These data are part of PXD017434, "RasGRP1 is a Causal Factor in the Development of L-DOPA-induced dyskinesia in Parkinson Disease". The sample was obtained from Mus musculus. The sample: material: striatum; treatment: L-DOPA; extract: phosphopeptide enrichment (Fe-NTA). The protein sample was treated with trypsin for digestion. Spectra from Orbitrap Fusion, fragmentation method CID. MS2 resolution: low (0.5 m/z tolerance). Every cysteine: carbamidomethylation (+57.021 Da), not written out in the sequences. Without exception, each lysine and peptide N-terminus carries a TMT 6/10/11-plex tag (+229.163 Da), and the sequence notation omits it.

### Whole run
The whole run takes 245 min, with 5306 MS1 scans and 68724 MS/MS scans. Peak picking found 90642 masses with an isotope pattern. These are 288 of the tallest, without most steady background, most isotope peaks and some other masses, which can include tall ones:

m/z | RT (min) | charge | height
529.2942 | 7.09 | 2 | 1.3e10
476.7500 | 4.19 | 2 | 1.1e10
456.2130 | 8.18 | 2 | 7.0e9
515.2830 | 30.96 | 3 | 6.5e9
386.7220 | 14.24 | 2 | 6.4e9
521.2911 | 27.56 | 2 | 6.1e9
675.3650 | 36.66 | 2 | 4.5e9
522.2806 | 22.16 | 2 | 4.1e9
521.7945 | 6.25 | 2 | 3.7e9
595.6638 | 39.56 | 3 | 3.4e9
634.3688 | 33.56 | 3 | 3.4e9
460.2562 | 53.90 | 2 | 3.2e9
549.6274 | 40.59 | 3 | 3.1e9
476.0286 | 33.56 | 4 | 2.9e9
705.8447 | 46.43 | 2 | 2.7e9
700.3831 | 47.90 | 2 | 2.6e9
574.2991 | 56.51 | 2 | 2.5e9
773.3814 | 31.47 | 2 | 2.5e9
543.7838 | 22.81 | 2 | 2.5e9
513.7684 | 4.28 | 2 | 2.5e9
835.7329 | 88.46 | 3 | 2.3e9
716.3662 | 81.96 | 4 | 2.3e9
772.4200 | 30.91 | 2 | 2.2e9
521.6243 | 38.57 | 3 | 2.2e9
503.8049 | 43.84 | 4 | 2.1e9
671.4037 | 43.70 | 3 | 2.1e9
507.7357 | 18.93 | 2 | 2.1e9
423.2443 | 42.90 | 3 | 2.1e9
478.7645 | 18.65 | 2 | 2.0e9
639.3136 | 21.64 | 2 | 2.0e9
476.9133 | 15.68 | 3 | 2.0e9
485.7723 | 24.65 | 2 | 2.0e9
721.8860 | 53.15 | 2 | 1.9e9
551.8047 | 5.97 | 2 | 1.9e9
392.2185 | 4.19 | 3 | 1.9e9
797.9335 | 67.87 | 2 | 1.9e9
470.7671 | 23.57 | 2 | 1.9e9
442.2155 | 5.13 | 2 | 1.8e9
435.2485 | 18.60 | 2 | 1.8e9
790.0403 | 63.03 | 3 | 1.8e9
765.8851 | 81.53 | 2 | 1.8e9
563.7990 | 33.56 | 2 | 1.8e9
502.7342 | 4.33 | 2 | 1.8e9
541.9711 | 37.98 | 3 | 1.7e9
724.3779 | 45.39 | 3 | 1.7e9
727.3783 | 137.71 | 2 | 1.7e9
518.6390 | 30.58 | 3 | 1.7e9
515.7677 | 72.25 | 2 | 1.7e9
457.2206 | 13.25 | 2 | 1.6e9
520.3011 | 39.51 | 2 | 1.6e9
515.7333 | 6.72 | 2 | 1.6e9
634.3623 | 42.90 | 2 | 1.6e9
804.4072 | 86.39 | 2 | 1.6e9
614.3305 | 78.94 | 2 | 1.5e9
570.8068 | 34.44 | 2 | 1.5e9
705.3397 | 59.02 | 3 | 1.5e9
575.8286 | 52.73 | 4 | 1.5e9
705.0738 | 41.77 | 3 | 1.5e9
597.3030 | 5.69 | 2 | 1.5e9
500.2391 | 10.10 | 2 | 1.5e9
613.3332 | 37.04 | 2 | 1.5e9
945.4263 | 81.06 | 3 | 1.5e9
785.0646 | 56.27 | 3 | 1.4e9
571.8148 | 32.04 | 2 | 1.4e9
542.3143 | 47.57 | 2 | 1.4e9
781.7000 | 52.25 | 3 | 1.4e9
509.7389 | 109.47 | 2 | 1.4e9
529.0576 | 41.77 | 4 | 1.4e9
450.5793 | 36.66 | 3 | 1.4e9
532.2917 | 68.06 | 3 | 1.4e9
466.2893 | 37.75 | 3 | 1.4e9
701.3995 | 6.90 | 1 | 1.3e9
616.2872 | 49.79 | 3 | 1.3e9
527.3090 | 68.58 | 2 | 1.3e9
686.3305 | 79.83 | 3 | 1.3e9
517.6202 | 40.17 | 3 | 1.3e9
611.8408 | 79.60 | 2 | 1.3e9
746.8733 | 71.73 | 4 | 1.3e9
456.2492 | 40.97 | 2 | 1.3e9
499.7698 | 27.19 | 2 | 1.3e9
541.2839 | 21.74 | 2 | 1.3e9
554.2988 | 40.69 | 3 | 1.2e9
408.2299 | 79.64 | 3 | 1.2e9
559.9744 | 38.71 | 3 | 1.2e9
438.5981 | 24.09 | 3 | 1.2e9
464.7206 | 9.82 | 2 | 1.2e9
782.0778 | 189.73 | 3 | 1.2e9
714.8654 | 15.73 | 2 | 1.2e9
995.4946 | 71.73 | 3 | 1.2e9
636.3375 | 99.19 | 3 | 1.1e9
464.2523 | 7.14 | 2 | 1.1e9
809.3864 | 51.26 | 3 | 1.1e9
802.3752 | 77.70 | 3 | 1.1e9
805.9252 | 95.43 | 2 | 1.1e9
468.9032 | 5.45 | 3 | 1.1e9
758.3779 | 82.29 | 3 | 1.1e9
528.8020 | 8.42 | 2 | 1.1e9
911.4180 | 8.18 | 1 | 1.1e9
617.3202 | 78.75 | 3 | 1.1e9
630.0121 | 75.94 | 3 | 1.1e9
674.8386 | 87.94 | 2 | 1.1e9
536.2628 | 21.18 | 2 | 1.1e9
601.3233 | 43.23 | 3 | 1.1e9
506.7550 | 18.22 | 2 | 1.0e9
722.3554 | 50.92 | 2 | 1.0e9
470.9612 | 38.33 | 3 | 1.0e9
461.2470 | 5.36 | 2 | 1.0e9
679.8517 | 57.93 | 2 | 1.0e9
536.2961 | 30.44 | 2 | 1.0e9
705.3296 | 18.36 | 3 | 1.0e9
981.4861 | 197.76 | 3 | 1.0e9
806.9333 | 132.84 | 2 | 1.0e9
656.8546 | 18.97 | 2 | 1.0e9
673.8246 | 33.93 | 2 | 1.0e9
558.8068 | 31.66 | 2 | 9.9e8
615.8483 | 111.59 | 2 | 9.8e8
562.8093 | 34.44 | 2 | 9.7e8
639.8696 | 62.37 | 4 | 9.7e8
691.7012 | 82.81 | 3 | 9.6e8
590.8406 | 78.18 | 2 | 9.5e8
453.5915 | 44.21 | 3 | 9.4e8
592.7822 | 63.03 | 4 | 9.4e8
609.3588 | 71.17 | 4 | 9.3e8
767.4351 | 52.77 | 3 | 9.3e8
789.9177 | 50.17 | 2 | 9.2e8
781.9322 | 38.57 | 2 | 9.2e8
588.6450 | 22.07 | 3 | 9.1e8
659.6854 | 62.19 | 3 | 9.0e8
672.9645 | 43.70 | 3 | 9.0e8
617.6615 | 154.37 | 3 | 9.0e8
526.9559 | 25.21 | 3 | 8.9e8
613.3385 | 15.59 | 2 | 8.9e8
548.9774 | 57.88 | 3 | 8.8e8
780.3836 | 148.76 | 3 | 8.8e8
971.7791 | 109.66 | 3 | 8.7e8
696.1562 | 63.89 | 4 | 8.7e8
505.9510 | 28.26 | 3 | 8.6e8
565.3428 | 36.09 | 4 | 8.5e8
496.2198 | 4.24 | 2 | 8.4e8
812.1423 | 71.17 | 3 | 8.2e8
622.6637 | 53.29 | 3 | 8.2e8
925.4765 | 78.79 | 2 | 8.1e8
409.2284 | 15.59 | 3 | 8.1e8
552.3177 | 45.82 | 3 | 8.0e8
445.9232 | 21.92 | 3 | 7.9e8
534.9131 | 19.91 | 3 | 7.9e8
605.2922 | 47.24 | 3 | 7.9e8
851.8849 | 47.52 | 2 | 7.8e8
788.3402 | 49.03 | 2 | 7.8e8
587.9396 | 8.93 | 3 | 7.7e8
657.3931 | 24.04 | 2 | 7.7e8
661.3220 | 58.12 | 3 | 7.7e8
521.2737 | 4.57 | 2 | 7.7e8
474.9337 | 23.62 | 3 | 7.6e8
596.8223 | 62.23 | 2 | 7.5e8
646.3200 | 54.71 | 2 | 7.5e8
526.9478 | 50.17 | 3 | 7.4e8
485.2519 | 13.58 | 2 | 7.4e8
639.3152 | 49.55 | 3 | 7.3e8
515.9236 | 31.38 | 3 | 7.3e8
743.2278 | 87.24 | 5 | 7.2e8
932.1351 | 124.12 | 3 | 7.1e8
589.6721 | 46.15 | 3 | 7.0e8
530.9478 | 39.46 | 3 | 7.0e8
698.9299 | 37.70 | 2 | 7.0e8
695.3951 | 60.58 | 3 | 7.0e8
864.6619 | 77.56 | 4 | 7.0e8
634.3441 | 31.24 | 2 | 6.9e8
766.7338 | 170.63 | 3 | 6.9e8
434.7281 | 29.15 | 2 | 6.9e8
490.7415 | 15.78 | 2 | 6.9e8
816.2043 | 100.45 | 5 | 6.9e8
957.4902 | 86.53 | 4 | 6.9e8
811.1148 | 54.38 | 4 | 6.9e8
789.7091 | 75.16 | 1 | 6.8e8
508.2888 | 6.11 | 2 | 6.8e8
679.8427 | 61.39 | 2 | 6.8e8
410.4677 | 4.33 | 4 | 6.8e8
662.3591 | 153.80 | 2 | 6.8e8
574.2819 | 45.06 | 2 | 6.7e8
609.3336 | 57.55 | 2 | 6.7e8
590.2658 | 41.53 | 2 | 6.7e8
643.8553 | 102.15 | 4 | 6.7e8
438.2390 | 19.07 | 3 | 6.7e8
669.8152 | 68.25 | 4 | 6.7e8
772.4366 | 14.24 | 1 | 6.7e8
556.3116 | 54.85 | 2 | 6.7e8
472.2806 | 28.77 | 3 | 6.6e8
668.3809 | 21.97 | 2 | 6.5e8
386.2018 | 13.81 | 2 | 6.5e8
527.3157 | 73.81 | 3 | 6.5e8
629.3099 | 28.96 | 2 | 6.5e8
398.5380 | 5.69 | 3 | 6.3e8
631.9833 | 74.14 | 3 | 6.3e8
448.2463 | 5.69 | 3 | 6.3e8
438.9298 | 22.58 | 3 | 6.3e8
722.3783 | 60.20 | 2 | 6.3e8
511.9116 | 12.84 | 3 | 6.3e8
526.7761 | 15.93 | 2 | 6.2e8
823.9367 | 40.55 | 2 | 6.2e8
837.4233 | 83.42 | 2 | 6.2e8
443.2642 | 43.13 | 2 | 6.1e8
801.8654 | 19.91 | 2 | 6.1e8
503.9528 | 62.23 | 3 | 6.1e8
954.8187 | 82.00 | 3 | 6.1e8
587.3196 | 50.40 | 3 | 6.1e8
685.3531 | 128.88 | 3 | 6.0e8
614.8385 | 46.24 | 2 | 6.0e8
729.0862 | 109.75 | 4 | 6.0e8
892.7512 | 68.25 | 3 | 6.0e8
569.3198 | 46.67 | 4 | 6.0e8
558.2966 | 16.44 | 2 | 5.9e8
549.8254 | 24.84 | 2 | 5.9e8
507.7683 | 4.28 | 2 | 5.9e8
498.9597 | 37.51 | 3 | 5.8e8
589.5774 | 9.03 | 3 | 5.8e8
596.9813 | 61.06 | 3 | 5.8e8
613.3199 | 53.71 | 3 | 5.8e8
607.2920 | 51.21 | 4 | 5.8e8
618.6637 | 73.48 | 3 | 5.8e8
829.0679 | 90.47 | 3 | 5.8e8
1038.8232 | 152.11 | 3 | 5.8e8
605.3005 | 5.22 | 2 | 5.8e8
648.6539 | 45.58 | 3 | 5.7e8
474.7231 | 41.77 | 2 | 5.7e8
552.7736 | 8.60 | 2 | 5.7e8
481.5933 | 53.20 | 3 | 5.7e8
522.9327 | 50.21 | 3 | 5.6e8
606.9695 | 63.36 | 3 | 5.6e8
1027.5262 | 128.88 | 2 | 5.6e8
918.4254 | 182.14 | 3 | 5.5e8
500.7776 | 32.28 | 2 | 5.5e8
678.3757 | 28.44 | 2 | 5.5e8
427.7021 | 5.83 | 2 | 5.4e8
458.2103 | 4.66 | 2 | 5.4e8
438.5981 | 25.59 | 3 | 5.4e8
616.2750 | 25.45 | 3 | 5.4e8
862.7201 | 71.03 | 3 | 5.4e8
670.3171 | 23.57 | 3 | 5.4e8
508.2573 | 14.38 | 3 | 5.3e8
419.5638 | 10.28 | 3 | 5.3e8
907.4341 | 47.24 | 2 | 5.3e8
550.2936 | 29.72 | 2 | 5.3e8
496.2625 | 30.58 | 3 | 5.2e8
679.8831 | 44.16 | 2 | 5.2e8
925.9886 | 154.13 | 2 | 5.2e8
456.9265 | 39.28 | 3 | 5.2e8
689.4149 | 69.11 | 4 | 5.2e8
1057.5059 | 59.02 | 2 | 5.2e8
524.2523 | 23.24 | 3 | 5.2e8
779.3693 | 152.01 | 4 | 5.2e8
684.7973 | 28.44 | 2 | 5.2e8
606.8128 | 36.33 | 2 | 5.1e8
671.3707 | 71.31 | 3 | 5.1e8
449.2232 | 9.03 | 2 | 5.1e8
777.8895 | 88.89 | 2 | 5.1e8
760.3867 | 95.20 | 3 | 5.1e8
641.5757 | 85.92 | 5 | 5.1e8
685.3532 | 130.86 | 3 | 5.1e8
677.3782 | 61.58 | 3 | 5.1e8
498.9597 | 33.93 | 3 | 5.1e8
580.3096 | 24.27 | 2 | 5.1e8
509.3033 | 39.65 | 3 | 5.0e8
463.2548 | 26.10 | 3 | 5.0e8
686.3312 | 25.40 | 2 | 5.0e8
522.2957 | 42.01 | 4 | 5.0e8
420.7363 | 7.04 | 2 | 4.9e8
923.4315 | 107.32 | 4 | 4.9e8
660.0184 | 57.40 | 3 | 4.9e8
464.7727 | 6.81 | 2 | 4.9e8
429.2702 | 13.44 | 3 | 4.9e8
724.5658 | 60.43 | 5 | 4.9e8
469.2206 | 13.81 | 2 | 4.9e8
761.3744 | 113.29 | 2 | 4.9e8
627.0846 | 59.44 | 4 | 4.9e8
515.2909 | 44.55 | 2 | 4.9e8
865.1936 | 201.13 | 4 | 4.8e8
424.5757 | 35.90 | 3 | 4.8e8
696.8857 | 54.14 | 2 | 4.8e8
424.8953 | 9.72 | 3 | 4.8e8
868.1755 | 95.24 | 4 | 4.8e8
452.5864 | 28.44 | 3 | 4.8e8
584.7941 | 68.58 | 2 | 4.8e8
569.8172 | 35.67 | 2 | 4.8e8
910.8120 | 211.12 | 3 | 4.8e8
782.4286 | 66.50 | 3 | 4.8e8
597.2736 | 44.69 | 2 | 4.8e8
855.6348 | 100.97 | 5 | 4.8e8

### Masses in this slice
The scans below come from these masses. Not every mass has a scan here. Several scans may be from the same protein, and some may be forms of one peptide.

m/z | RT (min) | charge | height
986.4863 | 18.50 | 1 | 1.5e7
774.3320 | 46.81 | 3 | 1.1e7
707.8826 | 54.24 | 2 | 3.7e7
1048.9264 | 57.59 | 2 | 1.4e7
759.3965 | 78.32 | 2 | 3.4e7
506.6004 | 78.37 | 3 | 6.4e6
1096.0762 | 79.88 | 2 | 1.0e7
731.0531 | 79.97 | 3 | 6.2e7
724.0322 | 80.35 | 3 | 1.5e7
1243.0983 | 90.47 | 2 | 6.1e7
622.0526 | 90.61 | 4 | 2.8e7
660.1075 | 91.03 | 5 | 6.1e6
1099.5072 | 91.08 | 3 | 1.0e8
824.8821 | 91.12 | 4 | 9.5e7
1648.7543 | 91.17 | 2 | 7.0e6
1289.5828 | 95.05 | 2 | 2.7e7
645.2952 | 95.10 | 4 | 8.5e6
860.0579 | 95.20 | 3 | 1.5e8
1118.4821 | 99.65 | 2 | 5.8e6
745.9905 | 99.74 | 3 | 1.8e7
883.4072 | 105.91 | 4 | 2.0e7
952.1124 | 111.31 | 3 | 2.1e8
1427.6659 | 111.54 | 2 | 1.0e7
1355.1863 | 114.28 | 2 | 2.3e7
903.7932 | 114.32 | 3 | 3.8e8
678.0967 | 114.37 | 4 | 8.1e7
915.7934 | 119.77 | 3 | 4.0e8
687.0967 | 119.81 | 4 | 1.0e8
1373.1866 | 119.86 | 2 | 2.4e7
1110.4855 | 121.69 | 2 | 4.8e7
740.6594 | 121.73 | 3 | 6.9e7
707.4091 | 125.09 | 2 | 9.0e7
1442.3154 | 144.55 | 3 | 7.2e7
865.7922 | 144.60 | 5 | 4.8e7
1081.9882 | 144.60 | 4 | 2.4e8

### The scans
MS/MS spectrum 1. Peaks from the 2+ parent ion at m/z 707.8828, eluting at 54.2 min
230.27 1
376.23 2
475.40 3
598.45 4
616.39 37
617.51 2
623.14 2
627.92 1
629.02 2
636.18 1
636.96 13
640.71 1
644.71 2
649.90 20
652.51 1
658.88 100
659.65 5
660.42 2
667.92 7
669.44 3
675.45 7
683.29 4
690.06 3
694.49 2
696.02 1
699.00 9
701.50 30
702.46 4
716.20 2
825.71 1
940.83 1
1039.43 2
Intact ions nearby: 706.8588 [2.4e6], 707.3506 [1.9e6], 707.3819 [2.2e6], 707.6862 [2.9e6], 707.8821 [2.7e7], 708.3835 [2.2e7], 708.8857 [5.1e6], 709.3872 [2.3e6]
What each peak is: 376.23: y1, 475.40: y2, 701.50: y4, 1039.43: b7, 683.29: y4-H2O, 616.39: b4-H3PO4, 658.88: precursor-H3PO4 2+, 699.00: precursor-H2O 2+, 617.51: b4-H3PO4 isotope, 702.46: y4 isotope
Peptide matches:
#1 TTTT[+79.9663]PEVK (45%)
#2 TT[+79.9663]TTPEVK (15%)
#3 TTT[+79.9663]TPEVK (15%)
#4 T[+79.9663]TTTPEVK (10%)
These differ only in where the modification sits.

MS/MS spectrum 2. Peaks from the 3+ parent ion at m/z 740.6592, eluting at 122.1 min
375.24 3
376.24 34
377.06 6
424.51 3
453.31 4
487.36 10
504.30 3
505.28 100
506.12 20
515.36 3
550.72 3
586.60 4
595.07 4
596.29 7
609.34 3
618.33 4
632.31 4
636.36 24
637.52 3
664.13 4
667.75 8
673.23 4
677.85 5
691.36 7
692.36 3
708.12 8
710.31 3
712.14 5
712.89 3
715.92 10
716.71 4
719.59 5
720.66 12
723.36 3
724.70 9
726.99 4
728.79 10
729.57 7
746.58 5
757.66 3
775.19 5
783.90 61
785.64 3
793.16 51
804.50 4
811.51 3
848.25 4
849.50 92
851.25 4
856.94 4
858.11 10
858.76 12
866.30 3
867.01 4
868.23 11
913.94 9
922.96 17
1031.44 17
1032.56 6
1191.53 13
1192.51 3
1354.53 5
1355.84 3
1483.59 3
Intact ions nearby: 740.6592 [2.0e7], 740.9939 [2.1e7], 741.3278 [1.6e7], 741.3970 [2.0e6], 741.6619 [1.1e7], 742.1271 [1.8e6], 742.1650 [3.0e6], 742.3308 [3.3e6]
What each peak is: 376.24: y1, 505.28: y2, 636.36: y3, 866.30: y5, 515.36: y6 2+, 609.34: b3, 710.31: b4, 868.23: b6, 1031.44: b7, 1191.53: b8, 596.29: b8 2+, 1354.53: b9, 677.85: b9 2+, 1483.59: b10, 793.16: b11 2+, 858.76: b12 2+, 922.96: b13 2+, 487.36: y2-H2O, 618.33: y3-H2O, 667.75: y8-H2O 2+, 783.90: b11-H2O 2+, 849.50: b12-H2O 2+, 913.94: b13-H2O 2+, 708.12: precursor-H3PO4 3+, 377.06: y1 isotope, 506.12: y2 isotope, 637.52: y3 isotope, 1032.56: b7 isotope, 1192.51: b8 isotope
Peptide matches:
#1 S[+79.9663]PDTSAYCYETMEK (90%)
#2 SPDT[+79.9663]SAYCYETMEK (5%)
These differ only in where the modification sits.

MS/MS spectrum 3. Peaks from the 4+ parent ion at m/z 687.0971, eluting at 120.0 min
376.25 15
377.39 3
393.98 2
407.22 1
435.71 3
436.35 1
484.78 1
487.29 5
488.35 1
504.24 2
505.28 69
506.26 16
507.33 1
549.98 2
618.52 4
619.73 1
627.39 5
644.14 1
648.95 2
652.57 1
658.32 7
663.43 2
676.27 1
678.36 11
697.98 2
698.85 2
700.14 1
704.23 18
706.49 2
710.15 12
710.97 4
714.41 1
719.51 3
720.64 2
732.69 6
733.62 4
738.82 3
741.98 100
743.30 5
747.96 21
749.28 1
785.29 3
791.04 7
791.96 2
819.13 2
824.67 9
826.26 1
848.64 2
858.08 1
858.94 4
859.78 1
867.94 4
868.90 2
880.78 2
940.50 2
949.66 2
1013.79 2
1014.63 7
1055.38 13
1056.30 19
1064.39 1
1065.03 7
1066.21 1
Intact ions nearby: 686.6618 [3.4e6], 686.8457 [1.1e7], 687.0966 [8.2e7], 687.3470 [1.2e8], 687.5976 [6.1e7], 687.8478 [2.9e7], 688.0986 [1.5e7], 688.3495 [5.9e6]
What each peak is: 376.25: y1, 505.28: y2, 618.52: y3, 719.51: y4, 848.64: y5, 824.67: b10 2+, 867.94: b11 2+, 949.66: b12 2+, 487.29: y2-H2O, 435.71: b4-H3PO4 2+, 1055.38: b14-H2O 2+, 1056.30: b14-NH3 2+, 377.39: y1 isotope, 488.35: y2-H2O isotope, 506.26: y2 isotope
Peptide matches:
#1 TIKS[+79.9663]PCDSGYSYETIEK (85%)
#2 TIKSPCDS[+79.9663]GYSYETIEK (5%)
#3 T[+79.9663]IKSPCDSGYSYETIEK (5%)
These differ only in where the modification sits.

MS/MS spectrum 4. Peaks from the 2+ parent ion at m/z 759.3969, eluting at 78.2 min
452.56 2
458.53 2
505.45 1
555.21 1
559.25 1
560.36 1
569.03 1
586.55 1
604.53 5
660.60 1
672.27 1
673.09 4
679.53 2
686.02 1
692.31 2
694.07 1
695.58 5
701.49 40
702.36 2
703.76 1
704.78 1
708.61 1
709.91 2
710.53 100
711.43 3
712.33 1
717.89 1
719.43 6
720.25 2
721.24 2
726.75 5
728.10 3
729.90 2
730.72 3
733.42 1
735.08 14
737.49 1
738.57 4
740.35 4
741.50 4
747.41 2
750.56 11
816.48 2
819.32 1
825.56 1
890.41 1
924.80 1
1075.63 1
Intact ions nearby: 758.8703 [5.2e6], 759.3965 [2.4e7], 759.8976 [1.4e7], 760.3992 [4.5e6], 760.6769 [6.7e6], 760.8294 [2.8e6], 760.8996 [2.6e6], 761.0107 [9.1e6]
What each peak is: 604.53: y3, 816.48: b6-H3PO4, 719.43: a5, 710.53: precursor-H3PO4 2+, 750.56: precursor-H2O 2+
Peptide matches:
#1 DLTTSS[+79.9663]VEK (85%)
#2 DLTT[+79.9663]SSVEK (5%)
#3 DLTTS[+79.9663]SVEK (5%)
These differ only in where the modification sits.

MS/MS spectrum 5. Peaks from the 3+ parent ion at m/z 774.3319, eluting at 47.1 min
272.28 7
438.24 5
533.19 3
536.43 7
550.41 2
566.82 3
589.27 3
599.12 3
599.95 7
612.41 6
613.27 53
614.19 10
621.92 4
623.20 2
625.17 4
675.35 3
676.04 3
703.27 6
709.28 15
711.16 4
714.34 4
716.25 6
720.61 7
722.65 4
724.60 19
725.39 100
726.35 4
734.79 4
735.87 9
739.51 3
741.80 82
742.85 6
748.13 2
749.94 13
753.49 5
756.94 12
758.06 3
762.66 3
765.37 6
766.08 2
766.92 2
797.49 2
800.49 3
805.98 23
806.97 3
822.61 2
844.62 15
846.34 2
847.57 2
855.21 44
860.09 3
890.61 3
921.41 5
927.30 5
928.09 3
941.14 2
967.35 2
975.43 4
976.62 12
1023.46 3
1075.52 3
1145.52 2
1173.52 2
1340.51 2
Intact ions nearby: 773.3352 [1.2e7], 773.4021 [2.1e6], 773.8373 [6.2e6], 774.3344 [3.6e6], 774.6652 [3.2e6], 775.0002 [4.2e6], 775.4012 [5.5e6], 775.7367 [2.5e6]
What each peak is: 272.28: y2, 536.43: y4, 703.27: y5, 709.28: y11 2+, 855.21: y14 2+, 613.27: b3, 975.43: b7, 438.24: y4-H3PO4, 805.98: y14-H3PO4 2+, 844.62: b13-H3PO4 2+, 976.62: b15-H3PO4 2+, 741.80: precursor-H3PO4 3+, 614.19: b3 isotope
Peptide matches:
#1 HMDPPPAPM[+15.9949]QDRS[+79.9663]PS[+79.9663]PR (98%)

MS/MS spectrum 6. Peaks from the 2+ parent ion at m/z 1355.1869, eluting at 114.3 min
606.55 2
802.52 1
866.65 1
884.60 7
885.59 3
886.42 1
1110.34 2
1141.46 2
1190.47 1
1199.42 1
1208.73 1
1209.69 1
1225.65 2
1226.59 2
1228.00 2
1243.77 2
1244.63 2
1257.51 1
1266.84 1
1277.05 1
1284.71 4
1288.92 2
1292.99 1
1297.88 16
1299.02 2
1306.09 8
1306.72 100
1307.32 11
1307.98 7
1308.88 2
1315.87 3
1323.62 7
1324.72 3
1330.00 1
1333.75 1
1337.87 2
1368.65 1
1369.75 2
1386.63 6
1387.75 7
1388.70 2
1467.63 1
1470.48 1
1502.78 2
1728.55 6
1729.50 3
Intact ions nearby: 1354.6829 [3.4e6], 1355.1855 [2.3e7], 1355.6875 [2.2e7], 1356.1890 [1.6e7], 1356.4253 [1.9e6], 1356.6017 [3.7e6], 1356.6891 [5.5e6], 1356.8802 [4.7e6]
What each peak is: 1386.63: y10, 1323.62: b7, 884.60: b4-H3PO4, 1225.65: b7-H3PO4, 1502.78: b10-H3PO4, 885.59: b4-H3PO4 isotope, 1324.72: b7 isotope
Peptide matches:
#1 TIKT[+79.9663]PEDGGYTCEITEK (90%)
#2 T[+79.9663]IKTPEDGGYTCEITEK (10%)
These differ only in where the modification sits.

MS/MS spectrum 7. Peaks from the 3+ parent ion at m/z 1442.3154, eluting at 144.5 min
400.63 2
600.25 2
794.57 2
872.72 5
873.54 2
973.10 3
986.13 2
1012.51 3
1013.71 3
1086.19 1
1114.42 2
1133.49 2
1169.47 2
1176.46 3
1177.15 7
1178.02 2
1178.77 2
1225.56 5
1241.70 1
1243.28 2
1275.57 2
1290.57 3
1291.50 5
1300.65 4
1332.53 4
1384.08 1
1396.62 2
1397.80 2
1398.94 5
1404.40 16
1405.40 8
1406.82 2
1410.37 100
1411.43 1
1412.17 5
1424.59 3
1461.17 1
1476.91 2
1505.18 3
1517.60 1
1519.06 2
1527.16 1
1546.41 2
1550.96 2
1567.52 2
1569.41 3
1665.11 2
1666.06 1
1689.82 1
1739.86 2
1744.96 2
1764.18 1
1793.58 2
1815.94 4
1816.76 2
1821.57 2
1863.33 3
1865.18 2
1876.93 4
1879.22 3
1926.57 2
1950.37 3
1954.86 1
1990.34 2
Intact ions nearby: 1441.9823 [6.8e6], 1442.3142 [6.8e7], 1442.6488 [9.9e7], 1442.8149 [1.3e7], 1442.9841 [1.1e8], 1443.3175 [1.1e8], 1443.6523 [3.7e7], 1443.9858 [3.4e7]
What each peak is: 1012.51: y6, 1290.57: y8, 1291.50: y20 2+, 1863.33: y27 2+, 1332.53: y30 3+, 872.72: b11 2+, 973.10: y14-H3PO4 2+, 1169.47: y18-H2O 2+, 1176.46: b18-H3PO4 2+
Peptide matches:
#1 TPGDFNYAYQKPENAAGS[+79.9663]PDEEDYDYESQEK (90%)

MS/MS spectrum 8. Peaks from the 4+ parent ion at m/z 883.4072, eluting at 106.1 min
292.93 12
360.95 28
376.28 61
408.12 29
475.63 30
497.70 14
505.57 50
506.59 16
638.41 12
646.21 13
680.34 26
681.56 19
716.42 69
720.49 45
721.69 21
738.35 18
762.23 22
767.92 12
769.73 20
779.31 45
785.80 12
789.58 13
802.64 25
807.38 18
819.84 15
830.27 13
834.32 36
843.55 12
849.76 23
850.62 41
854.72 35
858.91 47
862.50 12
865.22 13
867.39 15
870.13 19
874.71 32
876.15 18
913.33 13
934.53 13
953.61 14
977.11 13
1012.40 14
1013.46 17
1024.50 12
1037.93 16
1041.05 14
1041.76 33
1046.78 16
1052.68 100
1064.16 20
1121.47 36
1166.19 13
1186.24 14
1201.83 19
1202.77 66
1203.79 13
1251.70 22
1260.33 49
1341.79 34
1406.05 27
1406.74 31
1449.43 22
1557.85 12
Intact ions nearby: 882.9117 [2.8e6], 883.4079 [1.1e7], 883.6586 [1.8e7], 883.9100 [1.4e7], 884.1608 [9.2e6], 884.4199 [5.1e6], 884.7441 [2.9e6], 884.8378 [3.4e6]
What each peak is: 376.28: y1, 505.57: y2, 720.49: y4, 360.95: y4 2+, 849.76: y5, 475.63: b4 2+, 1046.78: b5, 716.42: b9 2+, 934.53: b13 2+, 1202.77: b17 2+, 1260.33: b18 2+, 1341.79: b19 2+, 1121.47: b16 2+ or y17 2+, 1406.05: y9 or b20 2+, 858.91: precursor-H3PO4 4+, 506.59: y2 isotope, 721.69: y4 isotope
Peptide matches:
#1 AYQKPENAAGS[+79.9663]PDEEDYDYESQEK (98%)

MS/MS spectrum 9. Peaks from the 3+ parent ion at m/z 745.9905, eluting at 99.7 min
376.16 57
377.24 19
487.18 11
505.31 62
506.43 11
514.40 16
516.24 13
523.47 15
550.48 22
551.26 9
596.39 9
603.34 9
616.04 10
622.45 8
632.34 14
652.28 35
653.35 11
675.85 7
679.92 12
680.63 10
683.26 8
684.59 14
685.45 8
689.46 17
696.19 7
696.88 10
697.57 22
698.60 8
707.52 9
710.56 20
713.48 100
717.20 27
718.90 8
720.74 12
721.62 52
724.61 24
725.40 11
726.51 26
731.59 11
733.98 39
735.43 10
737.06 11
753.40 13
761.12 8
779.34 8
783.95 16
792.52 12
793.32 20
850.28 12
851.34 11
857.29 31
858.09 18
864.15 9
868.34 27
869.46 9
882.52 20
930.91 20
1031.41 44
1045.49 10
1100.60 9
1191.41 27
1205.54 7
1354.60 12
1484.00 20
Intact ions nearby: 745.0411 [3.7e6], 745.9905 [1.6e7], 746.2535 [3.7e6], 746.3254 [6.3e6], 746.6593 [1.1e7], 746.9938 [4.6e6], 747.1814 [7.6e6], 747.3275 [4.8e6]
Compared with scan 2, the neutral mass is about 15.99 Da heavier. The peaks in common include that scan's b6, b7, b8, b8 2+, b9, y1 and y2. Moved by the same mass, divided by the ion's charge: that scan's b13 2+ to 930.91, y3 to 652.28, y5 to 882.52, y6 2+ to 523.47.
What each peak is: 376.16: y1, 505.31: y2, 652.28: y3, 753.40: y4, 882.52: y5, 1045.49: y6, 523.47: y6 2+, 1205.54: y7, 603.34: y7 2+, 720.74: y9 2+, 868.34: b6, 1031.41: b7, 516.24: b7 2+, 1191.41: b8, 596.39: b8 2+, 1354.60: b9, 930.91: b13 2+, 735.43: y4-H2O, 675.85: y8-H2O 2+, 779.34: b5-H2O, 850.28: b6-H2O, 783.95: b11-H2O 2+, 857.29: b12-H2O 2+, 713.48: precursor-H3PO4 3+, 377.24: y1 isotope, 506.43: y2 isotope, 653.35: y3 isotope, 869.46: b6 isotope
Peptide matches:
#1 S[+79.9663]PDTSAYCYETM[+15.9949]EK (65%)
#2 SPDT[+79.9663]SAYCYETM[+15.9949]EK (25%)
#3 SPDTS[+79.9663]AYCYETM[+15.9949]EK (5%)
These differ only in where the modification sits.

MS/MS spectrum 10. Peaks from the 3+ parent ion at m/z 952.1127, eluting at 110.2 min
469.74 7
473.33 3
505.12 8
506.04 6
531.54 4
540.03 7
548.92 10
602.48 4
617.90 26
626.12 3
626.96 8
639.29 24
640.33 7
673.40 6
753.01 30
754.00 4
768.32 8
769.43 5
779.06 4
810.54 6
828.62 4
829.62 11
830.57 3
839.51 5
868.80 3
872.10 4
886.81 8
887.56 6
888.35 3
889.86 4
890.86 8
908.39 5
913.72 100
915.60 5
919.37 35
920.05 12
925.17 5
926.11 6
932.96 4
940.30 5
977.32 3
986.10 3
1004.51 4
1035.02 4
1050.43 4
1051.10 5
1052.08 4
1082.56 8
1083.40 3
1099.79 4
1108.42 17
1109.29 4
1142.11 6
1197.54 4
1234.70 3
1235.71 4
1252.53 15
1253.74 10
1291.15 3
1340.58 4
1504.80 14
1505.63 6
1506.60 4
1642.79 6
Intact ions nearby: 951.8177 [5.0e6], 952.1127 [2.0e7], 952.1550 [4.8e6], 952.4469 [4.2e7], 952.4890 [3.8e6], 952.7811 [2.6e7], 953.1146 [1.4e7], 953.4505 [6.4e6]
What each peak is: 639.29: y5, 768.32: y6, 839.51: y7, 940.30: y8, 1082.56: y10, 1197.54: y11, 1504.80: y14, 753.01: y14 2+, 602.48: b4, 673.40: b5, 810.54: b6, 548.92: b9 2+, 829.62: b14 2+, 886.81: b15 2+, 1340.58: b24 2+, 1252.53: b11-H3PO4, 626.96: b11-H3PO4 2+, 913.72: b16-H2O 2+, 1108.42: b20 2+ or b21-H3PO4 2+, 919.37: precursor-H3PO4 3+, 640.33: y5 isotope, 769.43: y6 isotope, 1083.40: y10 isotope, 1505.63: y14 isotope
Peptide matches:
#1 ETAAAHQASSS[+79.9663]PPIDAATAEPYGFR (80%)
#2 ETAAAHQASS[+79.9663]SPPIDAATAEPYGFR (10%)
#3 ETAAAHQAS[+79.9663]SSPPIDAATAEPYGFR (10%)
These differ only in where the modification sits.

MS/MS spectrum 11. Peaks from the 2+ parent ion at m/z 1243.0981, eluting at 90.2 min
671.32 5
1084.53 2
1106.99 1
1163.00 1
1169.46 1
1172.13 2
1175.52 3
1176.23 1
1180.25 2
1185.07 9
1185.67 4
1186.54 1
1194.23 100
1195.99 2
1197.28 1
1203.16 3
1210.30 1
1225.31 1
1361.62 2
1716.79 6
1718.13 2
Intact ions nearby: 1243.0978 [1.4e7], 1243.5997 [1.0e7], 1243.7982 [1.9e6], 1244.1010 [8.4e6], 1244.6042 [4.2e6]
What each peak is: 1084.53: y7, 1716.79: y13, 671.32: b4-H3PO4, 1194.23: precursor-H3PO4 2+
Peptide matches:
#1 TTRT[+79.9663]PEEGGYSYEISEK (45%)
#2 TT[+79.9663]RTPEEGGYSYEISEK (5%)
#3 T[+79.9663]TRTPEEGGYSYEISEK (5%)
#4 other (45%)
These differ only in where the modification sits.

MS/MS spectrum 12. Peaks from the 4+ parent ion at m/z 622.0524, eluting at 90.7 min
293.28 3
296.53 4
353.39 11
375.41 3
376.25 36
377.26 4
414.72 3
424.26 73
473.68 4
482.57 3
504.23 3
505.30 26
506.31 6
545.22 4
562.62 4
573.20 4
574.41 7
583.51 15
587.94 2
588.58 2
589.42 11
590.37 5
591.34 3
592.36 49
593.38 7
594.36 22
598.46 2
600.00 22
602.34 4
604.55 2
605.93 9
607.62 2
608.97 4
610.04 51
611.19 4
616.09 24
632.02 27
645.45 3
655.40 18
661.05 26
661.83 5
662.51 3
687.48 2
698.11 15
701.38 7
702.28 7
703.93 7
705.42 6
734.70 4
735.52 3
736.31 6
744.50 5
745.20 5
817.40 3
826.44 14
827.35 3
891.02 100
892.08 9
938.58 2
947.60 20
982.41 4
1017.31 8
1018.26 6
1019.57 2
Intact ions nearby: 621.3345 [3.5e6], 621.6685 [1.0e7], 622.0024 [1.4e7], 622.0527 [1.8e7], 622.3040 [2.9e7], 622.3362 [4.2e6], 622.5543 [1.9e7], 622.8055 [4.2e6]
What each peak is: 376.25: y1, 505.30: y2, 592.36: y3, 705.42: y4, 353.39: y4 2+, 701.38: b10 2+, 826.44: b12 2+, 891.02: b13 2+, 947.60: b14 2+, 377.26: y1 isotope, 506.31: y2 isotope, 593.38: y3 isotope
Peptide matches:
#1 TTRT[+79.9663]PEEGGYSYEISEK (45%)
#2 TTRTPEEGGY[+79.9663]SYEISEK (25%)
#3 TTRTPEEGGYS[+79.9663]YEISEK (15%)
#4 T[+79.9663]TRTPEEGGYSYEISEK (5%)
These differ only in where the modification sits.

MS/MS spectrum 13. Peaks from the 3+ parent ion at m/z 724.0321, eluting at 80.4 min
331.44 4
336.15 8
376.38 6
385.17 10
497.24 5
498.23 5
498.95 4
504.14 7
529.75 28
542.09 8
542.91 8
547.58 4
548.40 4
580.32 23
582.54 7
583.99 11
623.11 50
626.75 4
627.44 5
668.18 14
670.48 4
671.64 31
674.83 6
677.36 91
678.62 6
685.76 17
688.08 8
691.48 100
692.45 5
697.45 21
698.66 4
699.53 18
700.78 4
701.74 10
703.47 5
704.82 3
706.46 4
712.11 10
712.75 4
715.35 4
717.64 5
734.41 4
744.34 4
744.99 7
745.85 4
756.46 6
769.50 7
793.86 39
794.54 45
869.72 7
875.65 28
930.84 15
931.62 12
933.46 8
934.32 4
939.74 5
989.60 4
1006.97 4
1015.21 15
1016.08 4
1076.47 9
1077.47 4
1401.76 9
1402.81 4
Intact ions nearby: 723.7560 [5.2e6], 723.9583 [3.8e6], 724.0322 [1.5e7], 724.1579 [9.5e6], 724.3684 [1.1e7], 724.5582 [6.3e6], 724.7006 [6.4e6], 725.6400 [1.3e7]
What each peak is: 668.18: y3, 989.60: y6, 1076.47: y7, 529.75: y7-H2O 2+, 336.15: b4-H3PO4 2+, 498.95: b7-H3PO4 2+, 701.74: y10 2+ or b10 2+, 1401.76: y10 or b10, 691.48: precursor-H3PO4 3+, 1077.47: y7 isotope
Peptide matches:
#1 TTRT[+79.9663]PEVSGYTYEK (70%)
#2 TT[+79.9663]RTPEVSGYTYEK (25%)
These differ only in where the modification sits.

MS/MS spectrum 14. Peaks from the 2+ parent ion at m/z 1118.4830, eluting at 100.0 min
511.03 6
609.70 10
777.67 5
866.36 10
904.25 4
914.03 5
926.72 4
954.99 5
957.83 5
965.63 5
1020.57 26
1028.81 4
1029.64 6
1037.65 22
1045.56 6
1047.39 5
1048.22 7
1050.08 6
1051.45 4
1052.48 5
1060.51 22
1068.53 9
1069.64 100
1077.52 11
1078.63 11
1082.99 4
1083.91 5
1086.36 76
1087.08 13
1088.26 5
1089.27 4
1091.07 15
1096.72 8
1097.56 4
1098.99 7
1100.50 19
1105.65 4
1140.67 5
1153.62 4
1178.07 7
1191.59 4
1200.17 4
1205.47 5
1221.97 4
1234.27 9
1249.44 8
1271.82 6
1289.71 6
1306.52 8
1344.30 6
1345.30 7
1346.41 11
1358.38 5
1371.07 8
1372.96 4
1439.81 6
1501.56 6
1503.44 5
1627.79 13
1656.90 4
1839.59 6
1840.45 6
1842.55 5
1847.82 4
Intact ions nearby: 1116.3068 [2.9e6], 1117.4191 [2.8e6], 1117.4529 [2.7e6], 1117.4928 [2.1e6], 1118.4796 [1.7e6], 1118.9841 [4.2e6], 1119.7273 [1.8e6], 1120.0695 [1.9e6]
What each peak is: 1045.56: y6, 1205.47: y7, 1439.81: y9, 1627.79: y11, 1191.59: b8, 1842.55: b13-H2O, 1069.64: precursor-H3PO4 2+
Peptide matches:
#1 S[+79.9663]PDTSAYCYETM[+15.9949]EK (90%)

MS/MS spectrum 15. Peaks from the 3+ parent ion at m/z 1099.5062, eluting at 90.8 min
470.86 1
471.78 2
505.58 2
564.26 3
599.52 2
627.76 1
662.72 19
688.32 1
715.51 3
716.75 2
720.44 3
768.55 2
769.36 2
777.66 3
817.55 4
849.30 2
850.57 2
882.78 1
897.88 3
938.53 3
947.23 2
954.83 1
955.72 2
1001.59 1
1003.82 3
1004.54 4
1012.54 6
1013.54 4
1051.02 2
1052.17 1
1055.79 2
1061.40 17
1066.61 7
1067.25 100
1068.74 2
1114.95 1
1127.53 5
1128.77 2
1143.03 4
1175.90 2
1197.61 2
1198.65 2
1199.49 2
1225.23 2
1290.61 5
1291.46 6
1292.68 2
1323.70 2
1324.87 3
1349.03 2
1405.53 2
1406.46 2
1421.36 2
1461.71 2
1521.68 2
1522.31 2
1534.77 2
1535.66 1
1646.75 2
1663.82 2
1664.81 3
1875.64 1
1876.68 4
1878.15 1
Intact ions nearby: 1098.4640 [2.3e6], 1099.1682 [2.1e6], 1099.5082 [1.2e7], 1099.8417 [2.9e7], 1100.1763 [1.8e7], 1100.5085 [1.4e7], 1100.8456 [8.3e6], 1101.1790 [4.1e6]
Relative to scan 8, the neutral mass is about 234.10 Da lighter. Recurring here: that scan's y4. Moved by the same mass, divided by the ion's charge: that scan's b13 2+ to 817.55 (b11 2+ here), b18 2+ to 1143.03 (b16 2+ here).
What each peak is: 720.44: y4, 1012.54: y6, 1127.53: y7, 1290.61: y8, 1534.77: y10, 938.53: y13 2+, 1291.46: y20 2+, 715.51: b2, 817.55: b11 2+, 1143.03: b16 2+, 1421.36: y21-H3PO4 2+, 662.72: b9-H3PO4 2+, 1664.81: b12-H3PO4, 897.88: b13-H3PO4 2+, 1175.90: b17-H3PO4 2+, 1067.25: precursor-H3PO4 3+, 1013.54: y6 isotope, 1535.66: y10 isotope
Peptide matches:
#1 QKPENAAGS[+79.9663]PDEEDYDYESQEK (99%)

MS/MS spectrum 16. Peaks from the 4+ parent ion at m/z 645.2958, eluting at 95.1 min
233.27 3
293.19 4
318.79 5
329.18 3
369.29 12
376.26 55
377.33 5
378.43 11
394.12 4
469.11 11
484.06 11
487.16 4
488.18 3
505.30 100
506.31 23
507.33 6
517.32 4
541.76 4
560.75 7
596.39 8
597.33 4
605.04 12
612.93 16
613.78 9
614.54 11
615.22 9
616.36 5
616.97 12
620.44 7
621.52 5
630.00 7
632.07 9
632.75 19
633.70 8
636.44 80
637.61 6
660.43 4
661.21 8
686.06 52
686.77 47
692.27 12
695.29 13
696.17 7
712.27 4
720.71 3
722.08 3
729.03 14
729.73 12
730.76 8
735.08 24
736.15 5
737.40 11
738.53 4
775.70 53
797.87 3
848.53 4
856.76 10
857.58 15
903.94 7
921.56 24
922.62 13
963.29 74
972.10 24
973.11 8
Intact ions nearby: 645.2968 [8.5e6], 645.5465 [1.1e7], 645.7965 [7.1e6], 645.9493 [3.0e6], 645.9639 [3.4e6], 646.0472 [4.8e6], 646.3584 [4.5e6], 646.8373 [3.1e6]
Against scan 2, the neutral mass is about 358.20 Da heavier. Recurring here: that scan's y1, y2 and y3. Moved by the same mass, divided by the ion's charge: that scan's b8 2+ to 775.70 (b11 2+ here), b9 2+ to 856.76 (b12 2+ here), b11 2+ to 972.10 (b14 2+ here).
What each peak is: 376.26: y1, 505.30: y2, 636.44: y3, 318.79: y3 2+, 737.40: y4, 712.27: y9 2+, 695.29: b10 2+, 775.70: b11 2+, 856.76: b12 2+, 921.56: b13 2+, 972.10: b14 2+, 329.18: b4-H3PO4 2+, 605.04: b9-H2O 2+, 369.29: y4 2+ or b4-H2O 2+, 686.77: b10-H2O 2+ or b10-NH3 2+, 963.29: b14-H2O 2+ or b14-NH3 2+, 377.33: y1 isotope, 506.31: y2 isotope, 637.61: y3 isotope, 738.53: y4 isotope
Peptide matches:
#1 TTRS[+79.9663]PDTSAYCYETMEK (75%)
#2 TT[+79.9663]RSPDTSAYCYETMEK (10%)
#3 T[+79.9663]TRSPDTSAYCYETMEK (5%)
These differ only in where the modification sits.

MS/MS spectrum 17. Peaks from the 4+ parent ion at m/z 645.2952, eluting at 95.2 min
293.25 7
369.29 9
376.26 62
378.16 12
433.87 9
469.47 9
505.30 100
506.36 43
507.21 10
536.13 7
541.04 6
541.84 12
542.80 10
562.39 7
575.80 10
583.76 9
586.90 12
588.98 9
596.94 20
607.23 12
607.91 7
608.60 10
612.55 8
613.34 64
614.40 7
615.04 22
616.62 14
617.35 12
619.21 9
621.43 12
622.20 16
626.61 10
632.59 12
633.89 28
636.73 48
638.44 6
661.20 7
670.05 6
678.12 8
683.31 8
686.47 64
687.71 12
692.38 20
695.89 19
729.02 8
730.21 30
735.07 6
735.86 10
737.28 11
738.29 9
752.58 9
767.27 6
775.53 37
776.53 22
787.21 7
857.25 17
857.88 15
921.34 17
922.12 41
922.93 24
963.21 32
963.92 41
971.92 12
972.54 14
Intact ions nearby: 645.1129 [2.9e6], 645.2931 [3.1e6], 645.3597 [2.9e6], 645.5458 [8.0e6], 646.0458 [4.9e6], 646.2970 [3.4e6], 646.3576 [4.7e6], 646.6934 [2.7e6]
Relative to scan 2, the neutral mass is about 358.20 Da heavier. Recurring here: that scan's y1 and y2. Moved by the same mass, divided by the ion's charge: that scan's b8 2+ to 775.53 (b11 2+ here), b11 2+ to 971.92 (b14 2+ here).
What each peak is: 376.26: y1, 505.30: y2, 433.87: y5 2+, 775.53: b11 2+, 921.34: b13 2+, 971.92: b14 2+, 686.47: b10-H2O 2+, 369.29: y4 2+ or b4-H2O 2+, 378.16: b4 2+ or b5-H3PO4 2+, 737.28: y4 or b4-H2O, 506.36: y2 isotope
Peptide matches:
#1 TTRS[+79.9663]PDTSAYCYETMEK (50%)
#2 TTRSPDTS[+79.9663]AYCYETMEK (20%)
#3 TTRSPDT[+79.9663]SAYCYETMEK (5%)
#4 TT[+79.9663]RSPDTSAYCYETMEK (5%)
#5 other (20%)
These differ only in where the modification sits.

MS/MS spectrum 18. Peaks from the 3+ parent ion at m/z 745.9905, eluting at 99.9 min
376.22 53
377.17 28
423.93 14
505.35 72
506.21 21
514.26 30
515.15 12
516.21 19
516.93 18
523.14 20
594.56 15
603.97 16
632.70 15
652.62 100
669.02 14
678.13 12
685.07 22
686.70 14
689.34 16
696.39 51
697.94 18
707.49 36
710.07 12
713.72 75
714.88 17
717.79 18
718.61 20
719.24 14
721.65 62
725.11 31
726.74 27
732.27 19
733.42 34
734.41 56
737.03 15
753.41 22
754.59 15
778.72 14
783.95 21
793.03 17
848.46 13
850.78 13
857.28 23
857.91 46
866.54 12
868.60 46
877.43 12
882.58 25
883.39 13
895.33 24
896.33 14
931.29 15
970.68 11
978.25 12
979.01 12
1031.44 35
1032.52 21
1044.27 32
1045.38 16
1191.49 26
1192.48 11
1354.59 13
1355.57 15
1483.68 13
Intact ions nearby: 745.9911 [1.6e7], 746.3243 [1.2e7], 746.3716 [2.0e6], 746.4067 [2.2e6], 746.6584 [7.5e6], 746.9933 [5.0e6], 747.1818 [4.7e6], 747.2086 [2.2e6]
What each peak is: 376.22: y1, 505.35: y2, 652.62: y3, 753.41: y4, 882.58: y5, 685.07: y8 2+, 868.60: b6, 1031.44: b7, 516.21: b7 2+, 1191.49: b8, 1354.59: b9, 678.13: b9 2+, 1483.68: b10, 793.03: b11 2+, 866.54: b12 2+, 931.29: b13 2+, 669.02: b9-H2O 2+, 733.42: b10-H2O 2+, 783.95: b11-H2O 2+, 713.72: precursor-H3PO4 3+, 506.21: y2 isotope, 883.39: y5 isotope, 1032.52: b7 isotope, 1192.48: b8 isotope
Peptide matches:
#1 S[+79.9663]PDTSAYCYETM[+15.9949]EK (40%)
#2 SPDT[+79.9663]SAYCYETM[+15.9949]EK (30%)
#3 SPDTSAY[+79.9663]CYETM[+15.9949]EK (20%)
#4 SPDTS[+79.9663]AYCYETM[+15.9949]EK (10%)
These differ only in where the modification sits.

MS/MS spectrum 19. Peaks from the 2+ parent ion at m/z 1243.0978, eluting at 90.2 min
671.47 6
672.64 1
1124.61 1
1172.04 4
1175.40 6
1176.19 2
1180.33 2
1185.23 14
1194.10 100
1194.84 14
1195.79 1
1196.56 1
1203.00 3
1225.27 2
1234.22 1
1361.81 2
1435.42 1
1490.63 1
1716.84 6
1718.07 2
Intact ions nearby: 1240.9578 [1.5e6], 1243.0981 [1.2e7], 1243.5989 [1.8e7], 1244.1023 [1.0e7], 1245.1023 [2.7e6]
What each peak is: 1361.81: y10, 1716.84: y13, 1124.61: b7, 671.47: b4-H3PO4, 1194.10: precursor-H3PO4 2+, 672.64: b4-H3PO4 isotope
Peptide matches:
#1 TTRT[+79.9663]PEEGGYSYEISEK (45%)
#2 TT[+79.9663]RTPEEGGYSYEISEK (10%)
#3 T[+79.9663]TRTPEEGGYSYEISEK (5%)
#4 other (40%)
These differ only in where the modification sits.

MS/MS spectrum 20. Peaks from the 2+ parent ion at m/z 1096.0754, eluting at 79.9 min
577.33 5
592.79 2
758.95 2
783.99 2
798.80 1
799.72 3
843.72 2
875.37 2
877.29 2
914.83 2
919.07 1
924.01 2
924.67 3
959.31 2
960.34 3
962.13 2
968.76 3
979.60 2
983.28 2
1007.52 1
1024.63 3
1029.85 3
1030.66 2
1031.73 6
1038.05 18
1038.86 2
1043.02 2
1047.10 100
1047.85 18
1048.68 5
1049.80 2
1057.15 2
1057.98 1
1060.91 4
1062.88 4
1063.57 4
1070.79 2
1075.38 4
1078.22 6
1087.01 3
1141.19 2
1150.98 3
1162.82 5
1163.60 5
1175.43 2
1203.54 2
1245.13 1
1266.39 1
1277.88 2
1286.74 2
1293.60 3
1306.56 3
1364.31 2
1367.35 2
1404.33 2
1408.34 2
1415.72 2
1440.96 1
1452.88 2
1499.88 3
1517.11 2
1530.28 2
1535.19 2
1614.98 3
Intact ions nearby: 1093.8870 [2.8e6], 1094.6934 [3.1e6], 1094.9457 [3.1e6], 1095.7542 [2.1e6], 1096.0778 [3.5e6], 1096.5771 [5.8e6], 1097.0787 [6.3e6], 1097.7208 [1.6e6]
What each peak is: 577.33: y4, 1499.88: b9, 1031.73: y6-H2O, 1047.10: precursor-H3PO4 2+
Peptide matches:
#1 DLTTS[+79.9663]SVEKDSGGK (30%)
#2 DLTT[+79.9663]SSVEKDSGGK (25%)
#3 DLT[+79.9663]TSSVEKDSGGK (20%)
#4 DLTTSS[+79.9663]VEKDSGGK (20%)
These differ only in where the modification sits.

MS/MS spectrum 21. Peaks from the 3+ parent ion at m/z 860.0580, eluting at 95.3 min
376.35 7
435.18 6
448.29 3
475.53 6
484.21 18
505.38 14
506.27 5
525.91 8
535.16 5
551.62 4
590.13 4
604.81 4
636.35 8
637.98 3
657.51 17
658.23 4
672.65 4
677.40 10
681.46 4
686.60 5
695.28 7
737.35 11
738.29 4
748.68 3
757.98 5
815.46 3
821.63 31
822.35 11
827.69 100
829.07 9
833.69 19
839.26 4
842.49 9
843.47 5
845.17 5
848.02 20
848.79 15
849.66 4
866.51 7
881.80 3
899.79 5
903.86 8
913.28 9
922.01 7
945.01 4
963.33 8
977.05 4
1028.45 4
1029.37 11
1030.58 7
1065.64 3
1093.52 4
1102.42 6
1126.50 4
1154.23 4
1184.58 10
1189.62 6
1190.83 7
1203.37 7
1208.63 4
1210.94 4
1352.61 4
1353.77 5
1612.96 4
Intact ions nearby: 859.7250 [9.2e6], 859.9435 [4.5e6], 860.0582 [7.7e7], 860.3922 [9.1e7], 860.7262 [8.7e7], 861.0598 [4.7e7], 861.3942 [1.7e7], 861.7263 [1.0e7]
Against scan 2, the neutral mass is about 358.20 Da heavier. The peaks in common include that scan's y1, y2, y3 and y5.
What each peak is: 376.35: y1, 505.38: y2, 636.35: y3, 866.51: y5, 1189.62: y7, 1352.61: y8, 484.21: b6 2+, 695.28: b10 2+, 657.51: b4-H3PO4, 435.18: b6-H3PO4 2+, 1208.63: b9-H2O, 604.81: b9-H2O 2+, 848.02: b12-H2O 2+, 1028.45: b15-H2O 2+, 737.35: y4 or b4-H2O, 1029.37: y6 or b15-NH3 2+, 827.69: precursor-H3PO4 3+, 506.27: y2 isotope
Peptide matches:
#1 TTRS[+79.9663]PDTSAYCYETMEK (80%)
#2 T[+79.9663]TRSPDTSAYCYETMEK (10%)
#3 TT[+79.9663]RSPDTSAYCYETMEK (5%)
These differ only in where the modification sits.

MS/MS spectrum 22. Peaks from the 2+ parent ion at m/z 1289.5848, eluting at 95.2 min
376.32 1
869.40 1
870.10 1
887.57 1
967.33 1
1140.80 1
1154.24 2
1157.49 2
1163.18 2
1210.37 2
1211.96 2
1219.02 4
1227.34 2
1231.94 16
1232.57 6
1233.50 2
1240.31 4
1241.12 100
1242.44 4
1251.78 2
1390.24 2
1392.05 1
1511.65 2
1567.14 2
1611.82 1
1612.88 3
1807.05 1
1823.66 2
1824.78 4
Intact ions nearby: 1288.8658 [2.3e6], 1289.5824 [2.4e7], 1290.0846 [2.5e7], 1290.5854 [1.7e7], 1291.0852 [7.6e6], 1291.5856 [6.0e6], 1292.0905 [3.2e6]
What each peak is: 376.32: y1, 869.40: b6-H3PO4, 1824.78: b13-NH3
Peptide matches:
#1 TTRS[+79.9663]PDTSAYCYETMEK (40%)
#2 TT[+79.9663]RSPDTSAYCYETMEK (5%)
#3 T[+79.9663]TRSPDTSAYCYETMEK (5%)
#4 other (50%)
These differ only in where the modification sits.

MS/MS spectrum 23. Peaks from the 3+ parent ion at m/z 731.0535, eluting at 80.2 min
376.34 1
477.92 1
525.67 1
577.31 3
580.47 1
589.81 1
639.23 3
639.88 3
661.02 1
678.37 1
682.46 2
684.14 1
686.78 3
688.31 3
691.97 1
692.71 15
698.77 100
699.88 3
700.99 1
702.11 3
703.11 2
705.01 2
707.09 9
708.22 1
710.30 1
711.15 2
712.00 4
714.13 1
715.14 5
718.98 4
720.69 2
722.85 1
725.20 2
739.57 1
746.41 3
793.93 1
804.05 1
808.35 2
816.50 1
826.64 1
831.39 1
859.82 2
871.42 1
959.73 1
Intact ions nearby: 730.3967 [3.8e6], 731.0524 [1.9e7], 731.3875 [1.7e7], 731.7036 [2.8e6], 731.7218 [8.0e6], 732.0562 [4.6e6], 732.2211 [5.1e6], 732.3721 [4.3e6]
What each peak is: 577.31: y4, 692.71: y5, 639.23: y8 2+, 698.77: precursor-H3PO4 3+, 725.20: precursor-H2O 3+
Peptide matches:
#1 DLTTSS[+79.9663]VEKDSGGK (40%)
#2 DLT[+79.9663]TSSVEKDSGGK (30%)
#3 DLTTS[+79.9663]SVEKDSGGK (20%)
#4 DLTT[+79.9663]SSVEKDSGGK (10%)
These differ only in where the modification sits.

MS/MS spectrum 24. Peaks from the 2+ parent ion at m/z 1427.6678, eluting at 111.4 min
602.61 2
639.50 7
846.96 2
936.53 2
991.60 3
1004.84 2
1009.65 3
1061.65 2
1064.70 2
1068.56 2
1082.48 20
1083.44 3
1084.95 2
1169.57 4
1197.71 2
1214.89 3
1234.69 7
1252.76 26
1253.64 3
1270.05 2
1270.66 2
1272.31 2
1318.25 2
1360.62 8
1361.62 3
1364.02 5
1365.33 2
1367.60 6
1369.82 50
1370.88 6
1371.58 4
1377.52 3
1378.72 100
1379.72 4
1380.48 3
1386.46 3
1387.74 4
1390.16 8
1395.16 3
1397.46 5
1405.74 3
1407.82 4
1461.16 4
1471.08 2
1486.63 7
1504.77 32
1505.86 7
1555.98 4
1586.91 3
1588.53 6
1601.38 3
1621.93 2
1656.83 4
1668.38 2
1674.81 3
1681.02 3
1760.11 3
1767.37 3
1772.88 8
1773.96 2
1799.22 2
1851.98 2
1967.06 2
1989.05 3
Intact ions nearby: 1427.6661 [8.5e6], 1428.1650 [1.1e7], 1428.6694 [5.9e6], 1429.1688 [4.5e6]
What each peak is: 639.50: y5, 1082.48: y10, 1197.71: y11, 1407.82: y13, 1504.77: y14, 1009.65: b8, 1772.88: b15, 1064.70: y10-H2O, 991.60: b8-H2O, 1252.76: b11-H3PO4, 1674.81: b15-H3PO4, 1989.05: b19-H3PO4, 1068.56: a9, 1378.72: precursor-H3PO4 2+, 1083.44: y10 isotope, 1253.64: b11-H3PO4 isotope, 1505.86: y14 isotope, 1773.96: b15 isotope
Peptide matches:
#1 ETAAAHQASSS[+79.9663]PPIDAATAEPYGFR (75%)
#2 ETAAAHQASS[+79.9663]SPPIDAATAEPYGFR (5%)
#3 ETAAAHQAS[+79.9663]SSPPIDAATAEPYGFR (5%)
These differ only in where the modification sits.

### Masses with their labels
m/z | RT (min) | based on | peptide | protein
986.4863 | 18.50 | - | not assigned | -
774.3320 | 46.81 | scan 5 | HMDPPPAPM[+15.9949]QDRS[+79.9663]PS[+79.9663]PR | Map1b
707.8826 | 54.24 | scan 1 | TTTT[+79.9663]PEVK (site uncertain) | Map1b
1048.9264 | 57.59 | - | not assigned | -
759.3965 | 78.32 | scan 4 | DLTTSS[+79.9663]VEK (site uncertain) | Map1b
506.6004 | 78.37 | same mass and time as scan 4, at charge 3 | DLTTSS[+79.9663]VEK (site uncertain) | Map1b
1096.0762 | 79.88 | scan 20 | DLTTS[+79.9663]SVEKDSGGK (site uncertain) | Map1b
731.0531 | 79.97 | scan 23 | DLTTSS[+79.9663]VEKDSGGK (site uncertain) | Map1b
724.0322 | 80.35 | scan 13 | TTRT[+79.9663]PEVSGYTYEK (site uncertain) | Map1b
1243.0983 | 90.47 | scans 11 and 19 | TTRT[+79.9663]PEEGGYSYEISEK (only a guess) | Map1b, if the peptide is right
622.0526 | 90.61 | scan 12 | TTRT[+79.9663]PEEGGYSYEISEK (site uncertain) | Map1b
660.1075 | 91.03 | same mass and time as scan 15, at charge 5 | QKPENAAGS[+79.9663]PDEEDYDYESQEK | Map1b
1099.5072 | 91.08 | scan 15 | QKPENAAGS[+79.9663]PDEEDYDYESQEK | Map1b
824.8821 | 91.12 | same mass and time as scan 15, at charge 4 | QKPENAAGS[+79.9663]PDEEDYDYESQEK | Map1b
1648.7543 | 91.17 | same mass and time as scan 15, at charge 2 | QKPENAAGS[+79.9663]PDEEDYDYESQEK | Map1b
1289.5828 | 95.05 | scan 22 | TTRS[+79.9663]PDTSAYCYETMEK (only a guess) | Map1b, if the peptide is right
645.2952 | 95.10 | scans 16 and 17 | TTRS[+79.9663]PDTSAYCYETMEK (site uncertain) | Map1b
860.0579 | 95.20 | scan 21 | TTRS[+79.9663]PDTSAYCYETMEK (site uncertain) | Map1b
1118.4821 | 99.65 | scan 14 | S[+79.9663]PDTSAYCYETM[+15.9949]EK | Map1b
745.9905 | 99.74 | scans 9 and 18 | S[+79.9663]PDTSAYCYETM[+15.9949]EK (site uncertain) | Map1b
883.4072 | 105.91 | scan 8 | AYQKPENAAGS[+79.9663]PDEEDYDYESQEK | Map1b
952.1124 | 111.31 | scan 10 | ETAAAHQASSS[+79.9663]PPIDAATAEPYGFR (site uncertain) | Map1b
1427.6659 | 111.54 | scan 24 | ETAAAHQASSS[+79.9663]PPIDAATAEPYGFR (site uncertain) | Map1b
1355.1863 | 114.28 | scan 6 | TIKT[+79.9663]PEDGGYTCEITEK (site uncertain) | Map1b
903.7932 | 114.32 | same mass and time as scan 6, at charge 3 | TIKT[+79.9663]PEDGGYTCEITEK (site uncertain) | Map1b
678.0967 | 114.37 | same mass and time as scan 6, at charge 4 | TIKT[+79.9663]PEDGGYTCEITEK (site uncertain) | Map1b
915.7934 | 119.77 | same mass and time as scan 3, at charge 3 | TIKS[+79.9663]PCDSGYSYETIEK (site uncertain) | Map1b
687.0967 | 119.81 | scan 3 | TIKS[+79.9663]PCDSGYSYETIEK (site uncertain) | Map1b
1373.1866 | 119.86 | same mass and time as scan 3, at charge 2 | TIKS[+79.9663]PCDSGYSYETIEK (site uncertain) | Map1b
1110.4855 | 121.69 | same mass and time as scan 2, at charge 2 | S[+79.9663]PDTSAYCYETMEK (site uncertain) | Map1b
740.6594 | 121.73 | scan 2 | S[+79.9663]PDTSAYCYETMEK (site uncertain) | Map1b
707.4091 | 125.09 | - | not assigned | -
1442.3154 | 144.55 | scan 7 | TPGDFNYAYQKPENAAGS[+79.9663]PDEEDYDYESQEK | Map1b
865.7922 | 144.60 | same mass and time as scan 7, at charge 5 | TPGDFNYAYQKPENAAGS[+79.9663]PDEEDYDYESQEK | Map1b
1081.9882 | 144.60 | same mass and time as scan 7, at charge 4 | TPGDFNYAYQKPENAAGS[+79.9663]PDEEDYDYESQEK | Map1b

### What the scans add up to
- Scans 1, 2, 3, 4, 5, 6, 7, 8, 9, 10, 12, 13, 14, 15, 16, 17, 18, 20, 21, 23 and 24: 14 peptides of Microtubule-associated protein 1B (Map1b, P14873). These scans cover residues 1805-1829, 1846-1890, 1908-1972, 2027-2043, 2193-2209 and 2298-2305 of its 2464 residues. Scans 11, 19 and 22 may belong here too.